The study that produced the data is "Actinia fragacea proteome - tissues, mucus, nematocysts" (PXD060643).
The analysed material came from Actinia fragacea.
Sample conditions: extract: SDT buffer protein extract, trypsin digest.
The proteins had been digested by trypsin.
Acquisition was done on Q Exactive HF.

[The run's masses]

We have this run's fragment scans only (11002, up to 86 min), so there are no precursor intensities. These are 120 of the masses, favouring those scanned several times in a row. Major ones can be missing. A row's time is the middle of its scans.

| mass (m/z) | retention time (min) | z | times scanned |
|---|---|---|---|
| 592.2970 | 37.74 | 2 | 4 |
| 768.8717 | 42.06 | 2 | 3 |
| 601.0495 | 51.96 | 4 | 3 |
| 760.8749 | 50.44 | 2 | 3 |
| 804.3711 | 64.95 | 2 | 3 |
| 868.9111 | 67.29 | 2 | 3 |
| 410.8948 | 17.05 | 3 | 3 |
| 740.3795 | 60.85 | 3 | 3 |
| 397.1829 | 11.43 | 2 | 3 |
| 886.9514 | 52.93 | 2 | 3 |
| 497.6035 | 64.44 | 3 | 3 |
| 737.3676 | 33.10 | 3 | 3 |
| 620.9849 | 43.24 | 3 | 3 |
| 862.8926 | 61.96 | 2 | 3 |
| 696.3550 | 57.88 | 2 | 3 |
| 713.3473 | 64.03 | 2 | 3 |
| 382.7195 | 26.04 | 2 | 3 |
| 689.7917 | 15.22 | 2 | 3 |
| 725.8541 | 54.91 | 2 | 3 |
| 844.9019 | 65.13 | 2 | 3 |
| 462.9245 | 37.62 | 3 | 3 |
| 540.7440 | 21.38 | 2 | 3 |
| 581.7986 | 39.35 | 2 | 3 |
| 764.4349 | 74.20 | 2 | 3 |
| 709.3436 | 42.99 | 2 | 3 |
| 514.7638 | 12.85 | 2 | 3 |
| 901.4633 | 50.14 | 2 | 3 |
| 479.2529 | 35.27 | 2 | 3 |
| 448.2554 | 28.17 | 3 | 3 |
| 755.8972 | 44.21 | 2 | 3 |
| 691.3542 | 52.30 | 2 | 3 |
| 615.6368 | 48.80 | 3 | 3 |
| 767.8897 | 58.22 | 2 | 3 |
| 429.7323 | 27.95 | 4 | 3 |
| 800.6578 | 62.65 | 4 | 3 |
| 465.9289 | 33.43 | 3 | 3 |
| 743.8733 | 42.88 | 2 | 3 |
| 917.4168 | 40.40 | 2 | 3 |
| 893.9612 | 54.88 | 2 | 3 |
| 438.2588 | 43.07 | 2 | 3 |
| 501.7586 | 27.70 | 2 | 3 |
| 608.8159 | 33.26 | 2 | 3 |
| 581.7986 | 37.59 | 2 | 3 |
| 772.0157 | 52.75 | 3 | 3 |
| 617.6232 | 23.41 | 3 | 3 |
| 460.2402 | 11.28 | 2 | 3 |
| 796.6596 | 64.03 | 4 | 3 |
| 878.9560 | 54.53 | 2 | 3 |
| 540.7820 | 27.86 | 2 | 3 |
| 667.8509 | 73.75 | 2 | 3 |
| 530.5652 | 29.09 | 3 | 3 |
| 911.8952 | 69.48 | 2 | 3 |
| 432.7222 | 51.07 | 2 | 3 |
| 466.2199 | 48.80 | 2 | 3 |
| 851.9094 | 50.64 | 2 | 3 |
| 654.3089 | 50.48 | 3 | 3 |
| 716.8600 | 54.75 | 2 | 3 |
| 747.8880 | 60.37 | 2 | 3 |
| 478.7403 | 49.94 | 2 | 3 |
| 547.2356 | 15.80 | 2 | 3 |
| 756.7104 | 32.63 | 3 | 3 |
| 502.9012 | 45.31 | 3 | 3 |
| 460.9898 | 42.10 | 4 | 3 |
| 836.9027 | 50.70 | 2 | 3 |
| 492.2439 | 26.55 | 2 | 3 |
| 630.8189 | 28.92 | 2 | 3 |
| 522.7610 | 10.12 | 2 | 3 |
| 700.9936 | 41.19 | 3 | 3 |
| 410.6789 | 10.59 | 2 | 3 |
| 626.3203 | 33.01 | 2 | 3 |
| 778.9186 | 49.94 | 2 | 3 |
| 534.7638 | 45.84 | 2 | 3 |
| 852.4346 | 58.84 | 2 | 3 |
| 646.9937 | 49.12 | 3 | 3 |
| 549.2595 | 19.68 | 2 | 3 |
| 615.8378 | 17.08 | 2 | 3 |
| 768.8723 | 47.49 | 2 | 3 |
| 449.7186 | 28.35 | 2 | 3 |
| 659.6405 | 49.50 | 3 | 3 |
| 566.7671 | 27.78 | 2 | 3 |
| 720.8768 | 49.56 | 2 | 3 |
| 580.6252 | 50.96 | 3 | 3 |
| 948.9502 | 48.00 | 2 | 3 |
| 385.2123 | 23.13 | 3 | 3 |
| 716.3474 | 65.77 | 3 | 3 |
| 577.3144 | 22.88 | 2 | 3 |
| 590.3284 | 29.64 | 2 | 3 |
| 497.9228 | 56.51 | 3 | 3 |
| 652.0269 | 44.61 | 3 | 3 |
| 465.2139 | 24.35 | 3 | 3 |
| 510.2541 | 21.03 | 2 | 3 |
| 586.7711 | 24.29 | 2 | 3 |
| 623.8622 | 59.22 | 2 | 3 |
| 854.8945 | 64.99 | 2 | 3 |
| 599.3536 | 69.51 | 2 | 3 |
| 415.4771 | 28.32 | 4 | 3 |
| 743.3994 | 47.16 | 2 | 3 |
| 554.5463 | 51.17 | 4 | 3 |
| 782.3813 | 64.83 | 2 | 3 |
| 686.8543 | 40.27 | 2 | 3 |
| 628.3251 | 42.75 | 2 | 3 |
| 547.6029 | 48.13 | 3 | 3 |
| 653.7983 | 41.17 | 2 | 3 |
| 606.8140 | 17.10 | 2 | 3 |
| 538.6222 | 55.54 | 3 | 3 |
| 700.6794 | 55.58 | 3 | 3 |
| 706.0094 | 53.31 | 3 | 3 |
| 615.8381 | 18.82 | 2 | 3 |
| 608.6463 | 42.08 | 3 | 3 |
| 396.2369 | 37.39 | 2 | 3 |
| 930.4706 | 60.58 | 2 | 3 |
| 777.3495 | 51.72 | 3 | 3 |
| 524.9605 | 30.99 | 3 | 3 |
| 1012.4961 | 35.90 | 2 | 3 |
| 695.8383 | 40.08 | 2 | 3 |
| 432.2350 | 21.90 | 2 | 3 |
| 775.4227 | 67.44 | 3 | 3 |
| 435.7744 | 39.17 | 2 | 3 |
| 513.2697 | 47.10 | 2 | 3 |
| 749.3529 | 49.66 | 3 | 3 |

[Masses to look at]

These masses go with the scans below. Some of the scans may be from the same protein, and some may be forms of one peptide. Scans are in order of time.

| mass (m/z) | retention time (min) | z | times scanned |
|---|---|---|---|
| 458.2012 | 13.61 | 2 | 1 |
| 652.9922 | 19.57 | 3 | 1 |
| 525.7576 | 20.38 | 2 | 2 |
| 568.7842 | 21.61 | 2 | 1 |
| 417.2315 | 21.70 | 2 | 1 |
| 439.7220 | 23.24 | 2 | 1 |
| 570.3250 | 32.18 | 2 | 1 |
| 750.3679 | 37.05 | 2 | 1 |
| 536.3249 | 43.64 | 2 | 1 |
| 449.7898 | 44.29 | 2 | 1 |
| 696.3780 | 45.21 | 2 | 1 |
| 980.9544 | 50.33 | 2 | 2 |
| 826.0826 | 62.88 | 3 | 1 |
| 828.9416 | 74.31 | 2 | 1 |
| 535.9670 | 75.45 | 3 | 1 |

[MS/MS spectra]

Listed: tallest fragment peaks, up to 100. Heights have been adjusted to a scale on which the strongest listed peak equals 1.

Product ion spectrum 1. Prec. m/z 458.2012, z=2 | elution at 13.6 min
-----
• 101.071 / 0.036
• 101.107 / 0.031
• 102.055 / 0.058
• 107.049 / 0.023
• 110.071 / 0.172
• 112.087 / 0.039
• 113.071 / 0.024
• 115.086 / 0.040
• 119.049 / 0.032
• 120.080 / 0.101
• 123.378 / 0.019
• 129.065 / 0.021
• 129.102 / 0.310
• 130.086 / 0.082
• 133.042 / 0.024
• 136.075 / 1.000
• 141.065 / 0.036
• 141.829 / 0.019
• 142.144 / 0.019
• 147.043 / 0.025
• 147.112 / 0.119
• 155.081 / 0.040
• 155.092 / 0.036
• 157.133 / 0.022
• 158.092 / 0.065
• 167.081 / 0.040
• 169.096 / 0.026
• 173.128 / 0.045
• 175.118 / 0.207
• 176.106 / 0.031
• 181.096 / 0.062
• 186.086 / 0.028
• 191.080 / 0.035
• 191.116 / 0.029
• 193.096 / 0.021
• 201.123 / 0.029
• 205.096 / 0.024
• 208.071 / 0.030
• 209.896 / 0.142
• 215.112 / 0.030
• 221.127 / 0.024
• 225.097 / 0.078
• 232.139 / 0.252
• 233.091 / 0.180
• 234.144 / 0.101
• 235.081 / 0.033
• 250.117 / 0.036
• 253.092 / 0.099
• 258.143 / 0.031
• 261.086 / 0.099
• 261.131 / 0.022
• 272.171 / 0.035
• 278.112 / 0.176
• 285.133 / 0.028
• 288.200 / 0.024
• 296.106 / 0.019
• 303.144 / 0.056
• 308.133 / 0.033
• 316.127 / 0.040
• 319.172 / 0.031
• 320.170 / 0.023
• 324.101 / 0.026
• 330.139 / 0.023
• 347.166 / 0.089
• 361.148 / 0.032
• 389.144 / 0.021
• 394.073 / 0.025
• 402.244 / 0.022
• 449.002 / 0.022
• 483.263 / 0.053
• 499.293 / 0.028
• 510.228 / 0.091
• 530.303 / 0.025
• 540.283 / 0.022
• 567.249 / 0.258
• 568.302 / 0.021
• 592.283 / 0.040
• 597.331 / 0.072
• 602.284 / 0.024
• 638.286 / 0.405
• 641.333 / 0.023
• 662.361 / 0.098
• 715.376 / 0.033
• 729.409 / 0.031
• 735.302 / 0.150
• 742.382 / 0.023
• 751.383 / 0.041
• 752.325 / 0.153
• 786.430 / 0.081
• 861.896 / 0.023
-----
Peak annotations: 175.118 [y1], 232.139 [y2], 347.166 [y3], 510.228 [y4], 567.249 [y5], 638.286 [y6], 752.325 [y7], 278.112 [b2], 158.092 [y1-17], 215.112 [y2-17], 330.139 [y3-17], 735.302 [y7-17], 261.086 [b2-17], 389.144 [b4-17], 250.117 [a2], 101.071 [int. AG-28], 129.065 [int. AG], 186.086 [int. NA], 112.087 [R-17 immonium], 136.075 [Y immonium]
Suggested sequence: YNAGYDGR - confident, 99%

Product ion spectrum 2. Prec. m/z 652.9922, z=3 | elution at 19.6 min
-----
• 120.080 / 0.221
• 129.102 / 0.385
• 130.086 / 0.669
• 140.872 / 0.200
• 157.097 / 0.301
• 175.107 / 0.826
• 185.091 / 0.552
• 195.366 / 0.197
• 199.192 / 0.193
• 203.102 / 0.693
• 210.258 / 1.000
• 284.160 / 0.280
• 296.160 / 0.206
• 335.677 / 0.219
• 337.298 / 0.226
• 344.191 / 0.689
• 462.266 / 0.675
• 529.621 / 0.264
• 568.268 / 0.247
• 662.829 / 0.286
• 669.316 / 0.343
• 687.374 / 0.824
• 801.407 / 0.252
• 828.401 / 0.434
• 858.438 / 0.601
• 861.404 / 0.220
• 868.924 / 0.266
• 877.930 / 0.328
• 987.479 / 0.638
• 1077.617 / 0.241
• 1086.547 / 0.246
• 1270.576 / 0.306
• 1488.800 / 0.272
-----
Peak annotations: 462.266 [y4], 687.374 [y6], 344.191 [y6(2+)], 858.438 [y8], 987.479 [y9], 1086.547 [y10], 662.829 [y12(2+)], 828.401 [y15(2+)], 877.930 [y16(2+)], 203.102 [b2], 1270.576 [b12], 335.677 [y6-17(2+)], 868.924 [y16-18(2+)], 185.091 [b2-18], 284.160 [b3-18], 175.107 [a2]
Suggested sequence: TTVTETHTVEGNPQSVTR - confident, 99%

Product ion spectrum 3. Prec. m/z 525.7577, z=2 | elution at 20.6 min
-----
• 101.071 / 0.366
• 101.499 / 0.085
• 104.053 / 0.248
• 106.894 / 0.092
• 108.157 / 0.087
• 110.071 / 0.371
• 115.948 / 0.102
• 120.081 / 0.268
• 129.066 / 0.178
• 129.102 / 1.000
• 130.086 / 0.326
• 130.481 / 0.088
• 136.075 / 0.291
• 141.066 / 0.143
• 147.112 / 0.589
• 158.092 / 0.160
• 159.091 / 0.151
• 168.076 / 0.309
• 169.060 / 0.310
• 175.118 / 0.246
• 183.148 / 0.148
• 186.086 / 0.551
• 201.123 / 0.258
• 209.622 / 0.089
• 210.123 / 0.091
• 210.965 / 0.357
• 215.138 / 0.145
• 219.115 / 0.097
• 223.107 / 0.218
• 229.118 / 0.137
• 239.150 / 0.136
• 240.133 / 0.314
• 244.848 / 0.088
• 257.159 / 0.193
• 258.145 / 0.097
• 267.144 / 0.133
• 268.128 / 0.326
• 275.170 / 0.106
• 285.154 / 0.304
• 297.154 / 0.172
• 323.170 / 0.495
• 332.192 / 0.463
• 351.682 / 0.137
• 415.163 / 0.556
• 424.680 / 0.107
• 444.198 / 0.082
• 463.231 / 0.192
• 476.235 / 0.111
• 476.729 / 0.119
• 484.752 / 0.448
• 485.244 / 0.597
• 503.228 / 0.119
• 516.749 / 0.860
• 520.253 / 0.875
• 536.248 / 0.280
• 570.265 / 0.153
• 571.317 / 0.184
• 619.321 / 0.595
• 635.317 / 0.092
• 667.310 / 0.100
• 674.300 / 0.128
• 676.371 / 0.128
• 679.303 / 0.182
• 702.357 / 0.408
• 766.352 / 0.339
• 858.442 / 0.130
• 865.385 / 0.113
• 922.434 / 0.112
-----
Peak annotations: none made
Suggested sequence: no reliable match

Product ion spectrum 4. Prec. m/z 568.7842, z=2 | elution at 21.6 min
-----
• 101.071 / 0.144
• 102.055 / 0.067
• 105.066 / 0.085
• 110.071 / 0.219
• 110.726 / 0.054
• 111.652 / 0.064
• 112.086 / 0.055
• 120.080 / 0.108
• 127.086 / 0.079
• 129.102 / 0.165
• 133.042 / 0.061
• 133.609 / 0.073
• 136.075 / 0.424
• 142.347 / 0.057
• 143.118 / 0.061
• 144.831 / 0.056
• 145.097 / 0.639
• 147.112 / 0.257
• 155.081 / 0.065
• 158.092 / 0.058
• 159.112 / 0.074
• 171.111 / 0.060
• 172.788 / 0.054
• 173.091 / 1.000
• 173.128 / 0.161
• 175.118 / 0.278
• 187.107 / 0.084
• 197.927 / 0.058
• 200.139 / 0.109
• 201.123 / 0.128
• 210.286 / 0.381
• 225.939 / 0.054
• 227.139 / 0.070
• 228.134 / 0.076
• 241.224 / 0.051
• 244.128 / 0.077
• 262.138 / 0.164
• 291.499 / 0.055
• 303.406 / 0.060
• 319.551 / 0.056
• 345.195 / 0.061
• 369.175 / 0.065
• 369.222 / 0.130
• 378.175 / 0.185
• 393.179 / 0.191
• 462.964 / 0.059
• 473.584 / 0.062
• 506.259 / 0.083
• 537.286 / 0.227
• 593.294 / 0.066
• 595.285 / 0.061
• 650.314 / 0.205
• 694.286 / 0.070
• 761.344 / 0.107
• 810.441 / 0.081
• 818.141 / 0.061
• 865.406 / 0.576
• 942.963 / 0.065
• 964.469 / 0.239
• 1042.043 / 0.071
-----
Peak annotations: 147.112 [y1], 262.138 [y2], 393.179 [y3], 506.259 [y4], 593.294 [y5], 650.314 [y6], 865.406 [y8], 964.469 [y9], 173.091 [b2], 129.102 [y1-18], 244.128 [y2-18], 761.344 [y7-17], 155.081 [b2-18], 145.097 [a2], 143.118 [int. AV-28], 159.112 [int. VS-28], 171.111 [int. AV], 173.128 [int. SL-28], 187.107 [int. VS], 201.123 [int. SL], 101.071 [Q immonium]
Suggested sequence: TAVSQGSLMDK - confident, 99%

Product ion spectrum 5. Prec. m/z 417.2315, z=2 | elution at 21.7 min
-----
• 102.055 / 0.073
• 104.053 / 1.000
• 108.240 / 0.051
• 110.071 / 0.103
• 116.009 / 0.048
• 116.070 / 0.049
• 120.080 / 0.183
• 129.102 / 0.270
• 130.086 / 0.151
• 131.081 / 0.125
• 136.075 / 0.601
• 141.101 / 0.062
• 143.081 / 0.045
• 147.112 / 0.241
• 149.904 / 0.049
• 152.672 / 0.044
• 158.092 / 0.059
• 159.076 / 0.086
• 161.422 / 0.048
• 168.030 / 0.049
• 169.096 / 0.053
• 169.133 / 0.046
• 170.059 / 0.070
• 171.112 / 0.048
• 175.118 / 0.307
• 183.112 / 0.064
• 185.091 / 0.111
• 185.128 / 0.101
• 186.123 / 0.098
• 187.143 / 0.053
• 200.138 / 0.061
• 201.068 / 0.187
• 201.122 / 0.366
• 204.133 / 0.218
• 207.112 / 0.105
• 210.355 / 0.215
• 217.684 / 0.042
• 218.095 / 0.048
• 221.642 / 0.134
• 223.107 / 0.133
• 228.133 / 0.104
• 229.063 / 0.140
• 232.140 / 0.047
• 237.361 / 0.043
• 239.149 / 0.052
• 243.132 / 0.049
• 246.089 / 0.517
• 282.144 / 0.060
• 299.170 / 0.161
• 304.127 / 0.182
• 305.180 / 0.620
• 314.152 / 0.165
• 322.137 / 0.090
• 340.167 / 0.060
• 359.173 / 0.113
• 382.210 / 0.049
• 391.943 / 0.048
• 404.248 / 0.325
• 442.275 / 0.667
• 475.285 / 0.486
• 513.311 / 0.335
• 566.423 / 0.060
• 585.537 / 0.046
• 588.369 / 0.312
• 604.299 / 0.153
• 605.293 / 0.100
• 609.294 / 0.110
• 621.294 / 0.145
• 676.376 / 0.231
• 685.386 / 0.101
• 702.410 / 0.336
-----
Peak annotations: 147.112 [y1], 204.133 [y2], 305.180 [y3], 404.248 [y4], 475.285 [y5], 588.369 [y6], 702.410 [y7], 246.089 [b2], 359.173 [b3], 129.102 [y1-18], 130.086 [y1-17], 186.123 [y2-18], 685.386 [y7-17], 229.063 [b2-17], 218.095 [a2], 299.170 [int. NIA], 104.053 [M immonium]
Suggested sequence: MNIAVTGK - confident, 99%

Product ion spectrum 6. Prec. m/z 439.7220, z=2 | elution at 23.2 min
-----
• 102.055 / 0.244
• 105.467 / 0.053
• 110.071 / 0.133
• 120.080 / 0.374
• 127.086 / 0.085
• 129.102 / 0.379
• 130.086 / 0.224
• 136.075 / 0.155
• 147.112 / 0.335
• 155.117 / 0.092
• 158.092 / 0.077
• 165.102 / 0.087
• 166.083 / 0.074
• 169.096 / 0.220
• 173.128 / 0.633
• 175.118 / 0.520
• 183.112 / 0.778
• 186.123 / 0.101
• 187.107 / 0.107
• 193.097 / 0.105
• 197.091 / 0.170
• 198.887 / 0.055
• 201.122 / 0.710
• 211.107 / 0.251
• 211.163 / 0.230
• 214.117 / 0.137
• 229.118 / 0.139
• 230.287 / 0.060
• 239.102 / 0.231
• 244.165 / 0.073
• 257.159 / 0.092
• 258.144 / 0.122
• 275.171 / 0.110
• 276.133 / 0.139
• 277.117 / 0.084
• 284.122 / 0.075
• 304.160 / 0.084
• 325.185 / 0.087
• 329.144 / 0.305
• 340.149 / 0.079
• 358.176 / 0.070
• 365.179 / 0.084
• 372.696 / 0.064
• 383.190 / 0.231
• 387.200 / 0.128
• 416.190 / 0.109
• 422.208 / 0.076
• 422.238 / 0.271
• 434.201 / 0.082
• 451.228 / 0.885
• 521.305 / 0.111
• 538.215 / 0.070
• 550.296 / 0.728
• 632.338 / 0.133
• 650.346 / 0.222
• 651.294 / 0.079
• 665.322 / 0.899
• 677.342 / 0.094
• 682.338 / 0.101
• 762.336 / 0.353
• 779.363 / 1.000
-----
Peak annotations: none made
Suggested sequence: no confident match

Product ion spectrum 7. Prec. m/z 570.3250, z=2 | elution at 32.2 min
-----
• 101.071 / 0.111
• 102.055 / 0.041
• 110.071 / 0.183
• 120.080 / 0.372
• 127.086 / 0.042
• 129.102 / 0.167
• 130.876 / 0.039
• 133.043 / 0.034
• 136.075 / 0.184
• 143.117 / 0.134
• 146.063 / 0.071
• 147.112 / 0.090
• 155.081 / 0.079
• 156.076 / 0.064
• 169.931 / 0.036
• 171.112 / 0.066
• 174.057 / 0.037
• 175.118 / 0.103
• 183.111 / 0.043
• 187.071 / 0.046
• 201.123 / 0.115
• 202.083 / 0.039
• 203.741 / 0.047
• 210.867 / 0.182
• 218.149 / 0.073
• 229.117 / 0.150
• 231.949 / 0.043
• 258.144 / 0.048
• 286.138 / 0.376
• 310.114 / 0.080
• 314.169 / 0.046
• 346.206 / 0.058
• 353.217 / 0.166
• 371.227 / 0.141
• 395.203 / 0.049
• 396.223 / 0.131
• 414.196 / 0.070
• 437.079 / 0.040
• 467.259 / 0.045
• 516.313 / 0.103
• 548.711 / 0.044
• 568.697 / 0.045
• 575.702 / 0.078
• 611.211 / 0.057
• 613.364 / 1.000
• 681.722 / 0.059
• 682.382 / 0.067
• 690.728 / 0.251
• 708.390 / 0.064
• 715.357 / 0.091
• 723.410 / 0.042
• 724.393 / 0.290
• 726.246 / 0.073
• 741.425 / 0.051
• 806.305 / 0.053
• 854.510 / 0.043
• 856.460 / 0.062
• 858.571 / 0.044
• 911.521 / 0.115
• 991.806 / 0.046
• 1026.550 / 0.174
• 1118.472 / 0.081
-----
Peak annotations: 147.112 [y1], 218.149 [y2], 346.206 [y3], 516.313 [y5], 613.364 [y6], 741.425 [y7], 854.510 [y8], 911.521 [y9], 1026.550 [y10], 229.117 [b2], 286.138 [b3], 129.102 [y1-18], 724.393 [y7-17], 201.123 [a2], 258.144 [a3], 396.223 [int. GLQP], 414.196 [int. DGLQ], 467.259 [int. PGLQA], 101.071 [Q immonium]
Suggested sequence: IDGLQPGLQAK - confident, 99%

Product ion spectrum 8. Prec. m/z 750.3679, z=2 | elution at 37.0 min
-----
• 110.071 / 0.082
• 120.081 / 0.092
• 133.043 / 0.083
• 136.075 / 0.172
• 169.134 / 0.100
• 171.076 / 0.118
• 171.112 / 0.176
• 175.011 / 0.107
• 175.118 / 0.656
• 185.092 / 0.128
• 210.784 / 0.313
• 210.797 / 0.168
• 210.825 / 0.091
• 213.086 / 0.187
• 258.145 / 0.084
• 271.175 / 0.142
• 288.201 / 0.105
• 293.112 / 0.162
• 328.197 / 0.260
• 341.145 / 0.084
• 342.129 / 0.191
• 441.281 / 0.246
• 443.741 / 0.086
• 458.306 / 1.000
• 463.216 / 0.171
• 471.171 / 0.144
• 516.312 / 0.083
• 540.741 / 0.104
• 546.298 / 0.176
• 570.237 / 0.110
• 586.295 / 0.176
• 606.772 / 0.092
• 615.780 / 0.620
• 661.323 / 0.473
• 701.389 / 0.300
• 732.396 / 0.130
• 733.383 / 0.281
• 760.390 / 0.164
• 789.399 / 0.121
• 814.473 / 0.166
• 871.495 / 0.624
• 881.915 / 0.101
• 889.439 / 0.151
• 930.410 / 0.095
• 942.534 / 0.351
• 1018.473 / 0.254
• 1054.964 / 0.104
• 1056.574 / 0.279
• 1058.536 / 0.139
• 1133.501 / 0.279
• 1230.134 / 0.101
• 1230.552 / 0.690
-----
Peak annotations: 175.118 [y1], 546.298 [y5], 661.323 [y6], 760.390 [y7], 889.439 [y8], 1018.473 [y9], 1133.501 [y10], 1230.552 [y11], 615.780 [y11(2+)], 171.112 [b2], 606.772 [y11-18(2+)], 342.129 [int. PDE], 471.171 [int. PDEE], 570.237 [int. PDEEV]
Suggested sequence: LGVPDEEVDGNVTR - confident, 99%

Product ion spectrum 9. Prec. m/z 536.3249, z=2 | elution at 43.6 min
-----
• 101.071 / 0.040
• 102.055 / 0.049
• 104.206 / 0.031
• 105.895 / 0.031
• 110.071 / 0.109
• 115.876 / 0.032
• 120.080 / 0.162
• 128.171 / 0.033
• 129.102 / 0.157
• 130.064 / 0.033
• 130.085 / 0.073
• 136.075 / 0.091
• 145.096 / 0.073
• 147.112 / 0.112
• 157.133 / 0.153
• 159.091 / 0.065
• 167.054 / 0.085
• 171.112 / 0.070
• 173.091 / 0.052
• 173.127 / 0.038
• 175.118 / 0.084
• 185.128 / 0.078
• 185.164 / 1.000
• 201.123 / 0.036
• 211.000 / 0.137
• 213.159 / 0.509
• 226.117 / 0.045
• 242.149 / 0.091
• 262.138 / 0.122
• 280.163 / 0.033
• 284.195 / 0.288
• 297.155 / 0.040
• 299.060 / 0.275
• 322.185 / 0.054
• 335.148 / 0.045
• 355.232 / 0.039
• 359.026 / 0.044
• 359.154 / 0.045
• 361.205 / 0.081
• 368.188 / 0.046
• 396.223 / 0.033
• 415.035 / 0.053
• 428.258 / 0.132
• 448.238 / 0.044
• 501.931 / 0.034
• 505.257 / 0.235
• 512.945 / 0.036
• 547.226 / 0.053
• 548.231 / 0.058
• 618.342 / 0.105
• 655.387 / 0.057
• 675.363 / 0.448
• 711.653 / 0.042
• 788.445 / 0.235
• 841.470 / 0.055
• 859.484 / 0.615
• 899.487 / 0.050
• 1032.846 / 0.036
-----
Peak annotations: 147.112 [y1], 262.138 [y2], 361.205 [y3], 448.238 [y4], 505.257 [y5], 618.342 [y6], 675.363 [y7], 788.445 [y8], 859.484 [y9], 213.159 [b2], 284.195 [b3], 129.102 [y1-18], 130.085 [y1-17], 841.470 [y9-18], 185.164 [a2], 157.133 [int. IA-28], 171.112 [int. IG], 185.128 [int. IA], 242.149 [int. AIG], 355.232 [int. IAIG], 359.154 [int. GSVD]
Suggested sequence: VIAIGIGSVDK - confident, 99%

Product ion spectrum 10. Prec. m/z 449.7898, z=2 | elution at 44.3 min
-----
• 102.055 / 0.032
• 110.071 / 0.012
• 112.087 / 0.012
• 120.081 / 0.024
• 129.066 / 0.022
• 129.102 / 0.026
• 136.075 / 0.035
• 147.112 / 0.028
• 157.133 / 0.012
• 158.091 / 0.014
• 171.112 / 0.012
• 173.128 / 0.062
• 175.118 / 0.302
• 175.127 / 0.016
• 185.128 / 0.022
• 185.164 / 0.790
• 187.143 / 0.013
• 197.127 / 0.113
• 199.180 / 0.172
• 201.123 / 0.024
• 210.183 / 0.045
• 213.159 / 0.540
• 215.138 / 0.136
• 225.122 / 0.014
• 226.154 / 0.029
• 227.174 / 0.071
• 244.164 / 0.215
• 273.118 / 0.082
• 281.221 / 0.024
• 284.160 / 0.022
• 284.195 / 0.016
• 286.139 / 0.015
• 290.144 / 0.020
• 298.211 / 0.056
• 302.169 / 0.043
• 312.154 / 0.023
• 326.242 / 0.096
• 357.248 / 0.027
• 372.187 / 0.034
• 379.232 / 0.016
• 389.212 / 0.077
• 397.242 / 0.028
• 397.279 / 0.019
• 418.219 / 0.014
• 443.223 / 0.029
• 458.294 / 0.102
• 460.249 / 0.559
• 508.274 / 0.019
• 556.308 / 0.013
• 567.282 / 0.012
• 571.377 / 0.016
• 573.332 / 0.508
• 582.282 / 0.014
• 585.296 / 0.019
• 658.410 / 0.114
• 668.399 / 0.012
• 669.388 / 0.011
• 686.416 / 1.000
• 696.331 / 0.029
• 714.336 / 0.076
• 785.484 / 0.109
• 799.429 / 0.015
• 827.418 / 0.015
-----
Peak annotations: 175.118 [y1], 290.144 [y2], 389.212 [y3], 460.249 [y4], 573.332 [y5], 686.416 [y6], 785.484 [y7], 213.159 [b2], 326.242 [b3], 158.091 [y1-17], 273.118 [y2-17], 372.187 [y3-17], 443.223 [y4-17], 556.308 [y5-17], 668.399 [y6-18], 669.388 [y6-17], 185.164 [a2], 157.133 [int. IA-28], 171.112 [int. AV], 185.128 [int. IA], 199.180 [int. LI-28], 227.174 [int. LI], 284.195 [int. IAV], 286.139 [int. AVD], 298.211 [int. LIA], 397.279 [int. VLIA], 112.087 [R-17 immonium]
Suggested sequence: LVLIAVDR - confident, 99%

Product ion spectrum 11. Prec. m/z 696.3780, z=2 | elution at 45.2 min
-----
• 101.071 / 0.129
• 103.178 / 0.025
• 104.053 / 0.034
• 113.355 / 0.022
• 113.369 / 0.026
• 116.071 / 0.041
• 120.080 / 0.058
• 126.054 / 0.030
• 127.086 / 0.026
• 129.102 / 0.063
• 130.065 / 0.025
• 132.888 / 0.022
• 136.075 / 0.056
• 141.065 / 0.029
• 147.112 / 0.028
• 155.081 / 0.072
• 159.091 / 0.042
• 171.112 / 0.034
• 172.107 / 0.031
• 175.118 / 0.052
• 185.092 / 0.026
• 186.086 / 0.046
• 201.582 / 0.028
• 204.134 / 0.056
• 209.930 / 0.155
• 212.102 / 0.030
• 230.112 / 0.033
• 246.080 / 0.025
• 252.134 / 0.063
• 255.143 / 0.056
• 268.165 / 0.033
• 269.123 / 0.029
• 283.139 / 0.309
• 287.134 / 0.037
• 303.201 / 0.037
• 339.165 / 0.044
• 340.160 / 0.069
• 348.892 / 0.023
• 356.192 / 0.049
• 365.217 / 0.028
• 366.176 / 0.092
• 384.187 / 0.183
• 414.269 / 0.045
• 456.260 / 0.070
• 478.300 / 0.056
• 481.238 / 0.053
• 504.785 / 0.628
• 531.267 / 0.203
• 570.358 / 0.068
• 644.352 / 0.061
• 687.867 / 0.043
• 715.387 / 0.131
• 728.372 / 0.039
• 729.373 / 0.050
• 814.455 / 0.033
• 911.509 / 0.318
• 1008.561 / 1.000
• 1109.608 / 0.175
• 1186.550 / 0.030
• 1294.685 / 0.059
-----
Peak annotations: none made
Suggested sequence: no peptide assigned

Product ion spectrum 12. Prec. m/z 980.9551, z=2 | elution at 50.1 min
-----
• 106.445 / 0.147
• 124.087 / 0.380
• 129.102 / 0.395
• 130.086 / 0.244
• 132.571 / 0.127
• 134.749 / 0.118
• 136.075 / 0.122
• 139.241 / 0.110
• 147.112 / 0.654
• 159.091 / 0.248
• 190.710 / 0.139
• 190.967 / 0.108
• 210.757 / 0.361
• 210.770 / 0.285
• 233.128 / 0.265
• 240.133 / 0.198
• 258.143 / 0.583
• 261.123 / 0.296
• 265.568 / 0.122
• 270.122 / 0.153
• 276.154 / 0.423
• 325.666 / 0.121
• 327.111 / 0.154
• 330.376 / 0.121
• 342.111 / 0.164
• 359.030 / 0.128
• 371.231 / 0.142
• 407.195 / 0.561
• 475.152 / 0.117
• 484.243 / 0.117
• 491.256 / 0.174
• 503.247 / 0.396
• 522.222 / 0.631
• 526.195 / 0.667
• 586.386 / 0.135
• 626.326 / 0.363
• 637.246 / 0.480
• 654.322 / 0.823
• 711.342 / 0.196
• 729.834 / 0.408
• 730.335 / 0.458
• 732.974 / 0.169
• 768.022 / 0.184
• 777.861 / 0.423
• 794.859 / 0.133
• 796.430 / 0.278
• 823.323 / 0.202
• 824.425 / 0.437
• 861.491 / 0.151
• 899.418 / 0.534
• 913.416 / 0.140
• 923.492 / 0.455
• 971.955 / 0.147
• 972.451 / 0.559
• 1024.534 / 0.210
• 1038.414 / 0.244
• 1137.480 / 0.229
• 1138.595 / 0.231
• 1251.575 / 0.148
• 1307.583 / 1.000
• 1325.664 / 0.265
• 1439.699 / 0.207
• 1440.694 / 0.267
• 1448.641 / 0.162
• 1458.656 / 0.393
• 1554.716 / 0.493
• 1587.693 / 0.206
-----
Peak annotations: none made
Suggested sequence: none found

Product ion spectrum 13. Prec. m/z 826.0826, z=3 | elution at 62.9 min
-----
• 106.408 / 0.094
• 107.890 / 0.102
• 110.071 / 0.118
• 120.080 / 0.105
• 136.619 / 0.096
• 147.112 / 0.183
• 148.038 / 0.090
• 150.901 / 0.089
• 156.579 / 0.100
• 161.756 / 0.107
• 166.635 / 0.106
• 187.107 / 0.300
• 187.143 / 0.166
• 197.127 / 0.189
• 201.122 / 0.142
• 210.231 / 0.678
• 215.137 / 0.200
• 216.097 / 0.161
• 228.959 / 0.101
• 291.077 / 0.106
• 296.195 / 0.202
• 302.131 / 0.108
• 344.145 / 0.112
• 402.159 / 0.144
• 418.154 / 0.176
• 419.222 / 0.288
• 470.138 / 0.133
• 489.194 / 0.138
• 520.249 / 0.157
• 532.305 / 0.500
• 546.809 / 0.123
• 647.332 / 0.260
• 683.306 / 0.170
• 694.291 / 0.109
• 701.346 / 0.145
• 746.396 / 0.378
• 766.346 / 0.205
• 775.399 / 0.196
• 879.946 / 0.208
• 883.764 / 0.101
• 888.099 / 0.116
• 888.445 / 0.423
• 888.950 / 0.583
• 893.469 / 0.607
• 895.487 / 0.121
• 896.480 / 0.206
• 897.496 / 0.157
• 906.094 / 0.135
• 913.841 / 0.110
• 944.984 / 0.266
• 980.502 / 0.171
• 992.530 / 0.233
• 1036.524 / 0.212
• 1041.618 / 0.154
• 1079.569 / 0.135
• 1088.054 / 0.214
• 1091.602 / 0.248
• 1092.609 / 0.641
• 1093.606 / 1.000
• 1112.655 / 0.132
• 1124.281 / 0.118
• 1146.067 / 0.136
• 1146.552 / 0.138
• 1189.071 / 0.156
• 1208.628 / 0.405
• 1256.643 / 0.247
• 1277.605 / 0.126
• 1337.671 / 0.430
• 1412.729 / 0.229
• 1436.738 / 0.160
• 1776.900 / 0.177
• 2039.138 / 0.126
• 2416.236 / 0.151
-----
Peak annotations: 147.112 [y1], 419.222 [y4], 532.305 [y5], 647.332 [y6], 746.396 [y7], 893.469 [y8], 992.530 [y9], 1256.643 [y11], 1412.729 [y13], 775.399 [y14(2+)], 888.445 [y16(2+)], 944.984 [y17(2+)], 980.502 [y18(2+)], 1088.054 [y20(2+)], 1189.071 [y22(2+)], 187.107 [b2], 302.131 [b3], 701.346 [b7], 879.946 [y16-17(2+)], 201.122 [int. TV], 216.097 [int. SQ], 402.159 [int. DSQA], 418.154 [int. SDSQ], 520.249 [int. PEHGV], 683.306 [int. PEHGVY], 110.071 [H immonium], 120.080 [F immonium], 888.950 [y16(2+)+i]
Suggested sequence: VSDSQALPEHGVYTVFVDLGNTK - confident, 99%

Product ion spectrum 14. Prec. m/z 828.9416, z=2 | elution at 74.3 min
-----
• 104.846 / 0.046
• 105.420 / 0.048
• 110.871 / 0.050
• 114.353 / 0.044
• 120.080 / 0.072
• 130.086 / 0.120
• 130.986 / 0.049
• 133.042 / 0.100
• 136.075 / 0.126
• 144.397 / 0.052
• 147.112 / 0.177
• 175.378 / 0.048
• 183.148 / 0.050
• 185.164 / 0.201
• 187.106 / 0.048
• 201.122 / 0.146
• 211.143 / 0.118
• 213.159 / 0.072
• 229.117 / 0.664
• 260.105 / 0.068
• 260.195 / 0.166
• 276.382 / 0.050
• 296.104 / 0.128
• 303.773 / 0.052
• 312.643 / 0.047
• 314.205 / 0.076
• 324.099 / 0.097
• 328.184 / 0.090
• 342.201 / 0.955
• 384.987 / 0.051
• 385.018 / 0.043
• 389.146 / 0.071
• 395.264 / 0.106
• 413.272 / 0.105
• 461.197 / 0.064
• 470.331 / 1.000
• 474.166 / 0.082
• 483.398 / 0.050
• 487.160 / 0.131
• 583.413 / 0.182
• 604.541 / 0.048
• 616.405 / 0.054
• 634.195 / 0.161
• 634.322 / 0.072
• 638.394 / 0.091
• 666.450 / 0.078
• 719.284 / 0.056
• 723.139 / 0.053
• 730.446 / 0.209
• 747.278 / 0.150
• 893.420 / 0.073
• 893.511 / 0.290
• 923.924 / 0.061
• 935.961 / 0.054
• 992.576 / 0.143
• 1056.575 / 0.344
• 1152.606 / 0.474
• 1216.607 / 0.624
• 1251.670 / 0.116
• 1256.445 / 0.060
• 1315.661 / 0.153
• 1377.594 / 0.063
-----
Peak annotations: none made
Suggested sequence: no peptide assigned

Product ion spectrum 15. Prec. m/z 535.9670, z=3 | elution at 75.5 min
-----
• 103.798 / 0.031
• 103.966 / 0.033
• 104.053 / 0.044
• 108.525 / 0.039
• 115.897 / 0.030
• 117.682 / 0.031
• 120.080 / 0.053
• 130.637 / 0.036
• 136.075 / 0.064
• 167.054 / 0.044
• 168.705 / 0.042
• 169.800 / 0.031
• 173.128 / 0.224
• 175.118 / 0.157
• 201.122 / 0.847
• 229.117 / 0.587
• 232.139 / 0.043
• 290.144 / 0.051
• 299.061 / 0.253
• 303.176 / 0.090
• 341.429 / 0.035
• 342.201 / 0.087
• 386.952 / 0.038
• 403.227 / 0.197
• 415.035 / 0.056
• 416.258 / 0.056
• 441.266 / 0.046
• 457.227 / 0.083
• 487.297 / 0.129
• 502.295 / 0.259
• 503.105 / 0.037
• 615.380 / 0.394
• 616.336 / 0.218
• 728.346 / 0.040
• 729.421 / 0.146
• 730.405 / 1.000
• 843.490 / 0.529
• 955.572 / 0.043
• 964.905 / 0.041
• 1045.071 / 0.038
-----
Peak annotations: none made
Suggested sequence: unassigned

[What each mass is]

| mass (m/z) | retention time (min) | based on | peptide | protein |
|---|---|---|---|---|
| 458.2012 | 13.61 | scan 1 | YNAGYDGR | Uncharacterized protein LOC116308191 (A0A6P8J374) |
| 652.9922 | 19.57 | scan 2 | TTVTETHTVEGNPQSVTR | Coiled-coil domain-containing protein CG32809-like isoform X3 (A0A6P8IMI1) |
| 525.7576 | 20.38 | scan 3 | unknown | - |
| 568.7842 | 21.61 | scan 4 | TAVSQGSLMDK | Coiled-coil domain-containing protein CG32809-like isoform X3 (A0A6P8IMI1) |
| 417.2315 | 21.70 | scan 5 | MNIAVTGK | Microtubule-associated protein 1B-like (A0A6P8IAZ9) |
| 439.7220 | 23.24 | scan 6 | unknown | - |
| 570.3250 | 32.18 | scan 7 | IDGLQPGLQAK | Microtubule-associated protein 1B-like (A0A6P8IAZ9) |
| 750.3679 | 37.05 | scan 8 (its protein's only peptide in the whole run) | LGVPDEEVDGNVTR | non-specific serine/threonine protein kinase (A0A6P8INW3) (rests on one peptide) |
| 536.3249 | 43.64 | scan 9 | VIAIGIGSVDK | Collagen alpha-5(IV) chain-like (A0A6P8IPW2) |
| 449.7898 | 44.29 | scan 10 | LVLIAVDR | Uncharacterized protein LOC116308191 (A0A6P8J374) |
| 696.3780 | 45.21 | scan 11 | unknown | - |
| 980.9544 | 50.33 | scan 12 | unknown | - |
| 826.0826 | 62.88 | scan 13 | VSDSQALPEHGVYTVFVDLGNTK | Methylmalonyl-CoA epimerase, mitochondrial (A0A6P8J344) |
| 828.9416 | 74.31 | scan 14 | unknown | - |
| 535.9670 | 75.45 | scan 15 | unknown | - |

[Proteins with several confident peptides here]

- Scans 1 and 10: 2 peptides of Uncharacterized protein LOC116308191 (LOC116308191, A0A6P8J374, Actinia tenebrosa). These scans cover residues 70-77 and 84-91 of its 477 residues.
- Scans 2 and 4: 2 peptides of Coiled-coil domain-containing protein CG32809-like isoform X3 (LOC116302944, A0A6P8IMI1, Actinia tenebrosa). These scans cover residues 316-344 of its 800 residues.
- Scans 5 and 7: 2 peptides of Microtubule-associated protein 1B-like (LOC116297751, A0A6P8IAZ9, Actinia tenebrosa). These scans cover residues 383-393 and 410-417 of its 908 residues.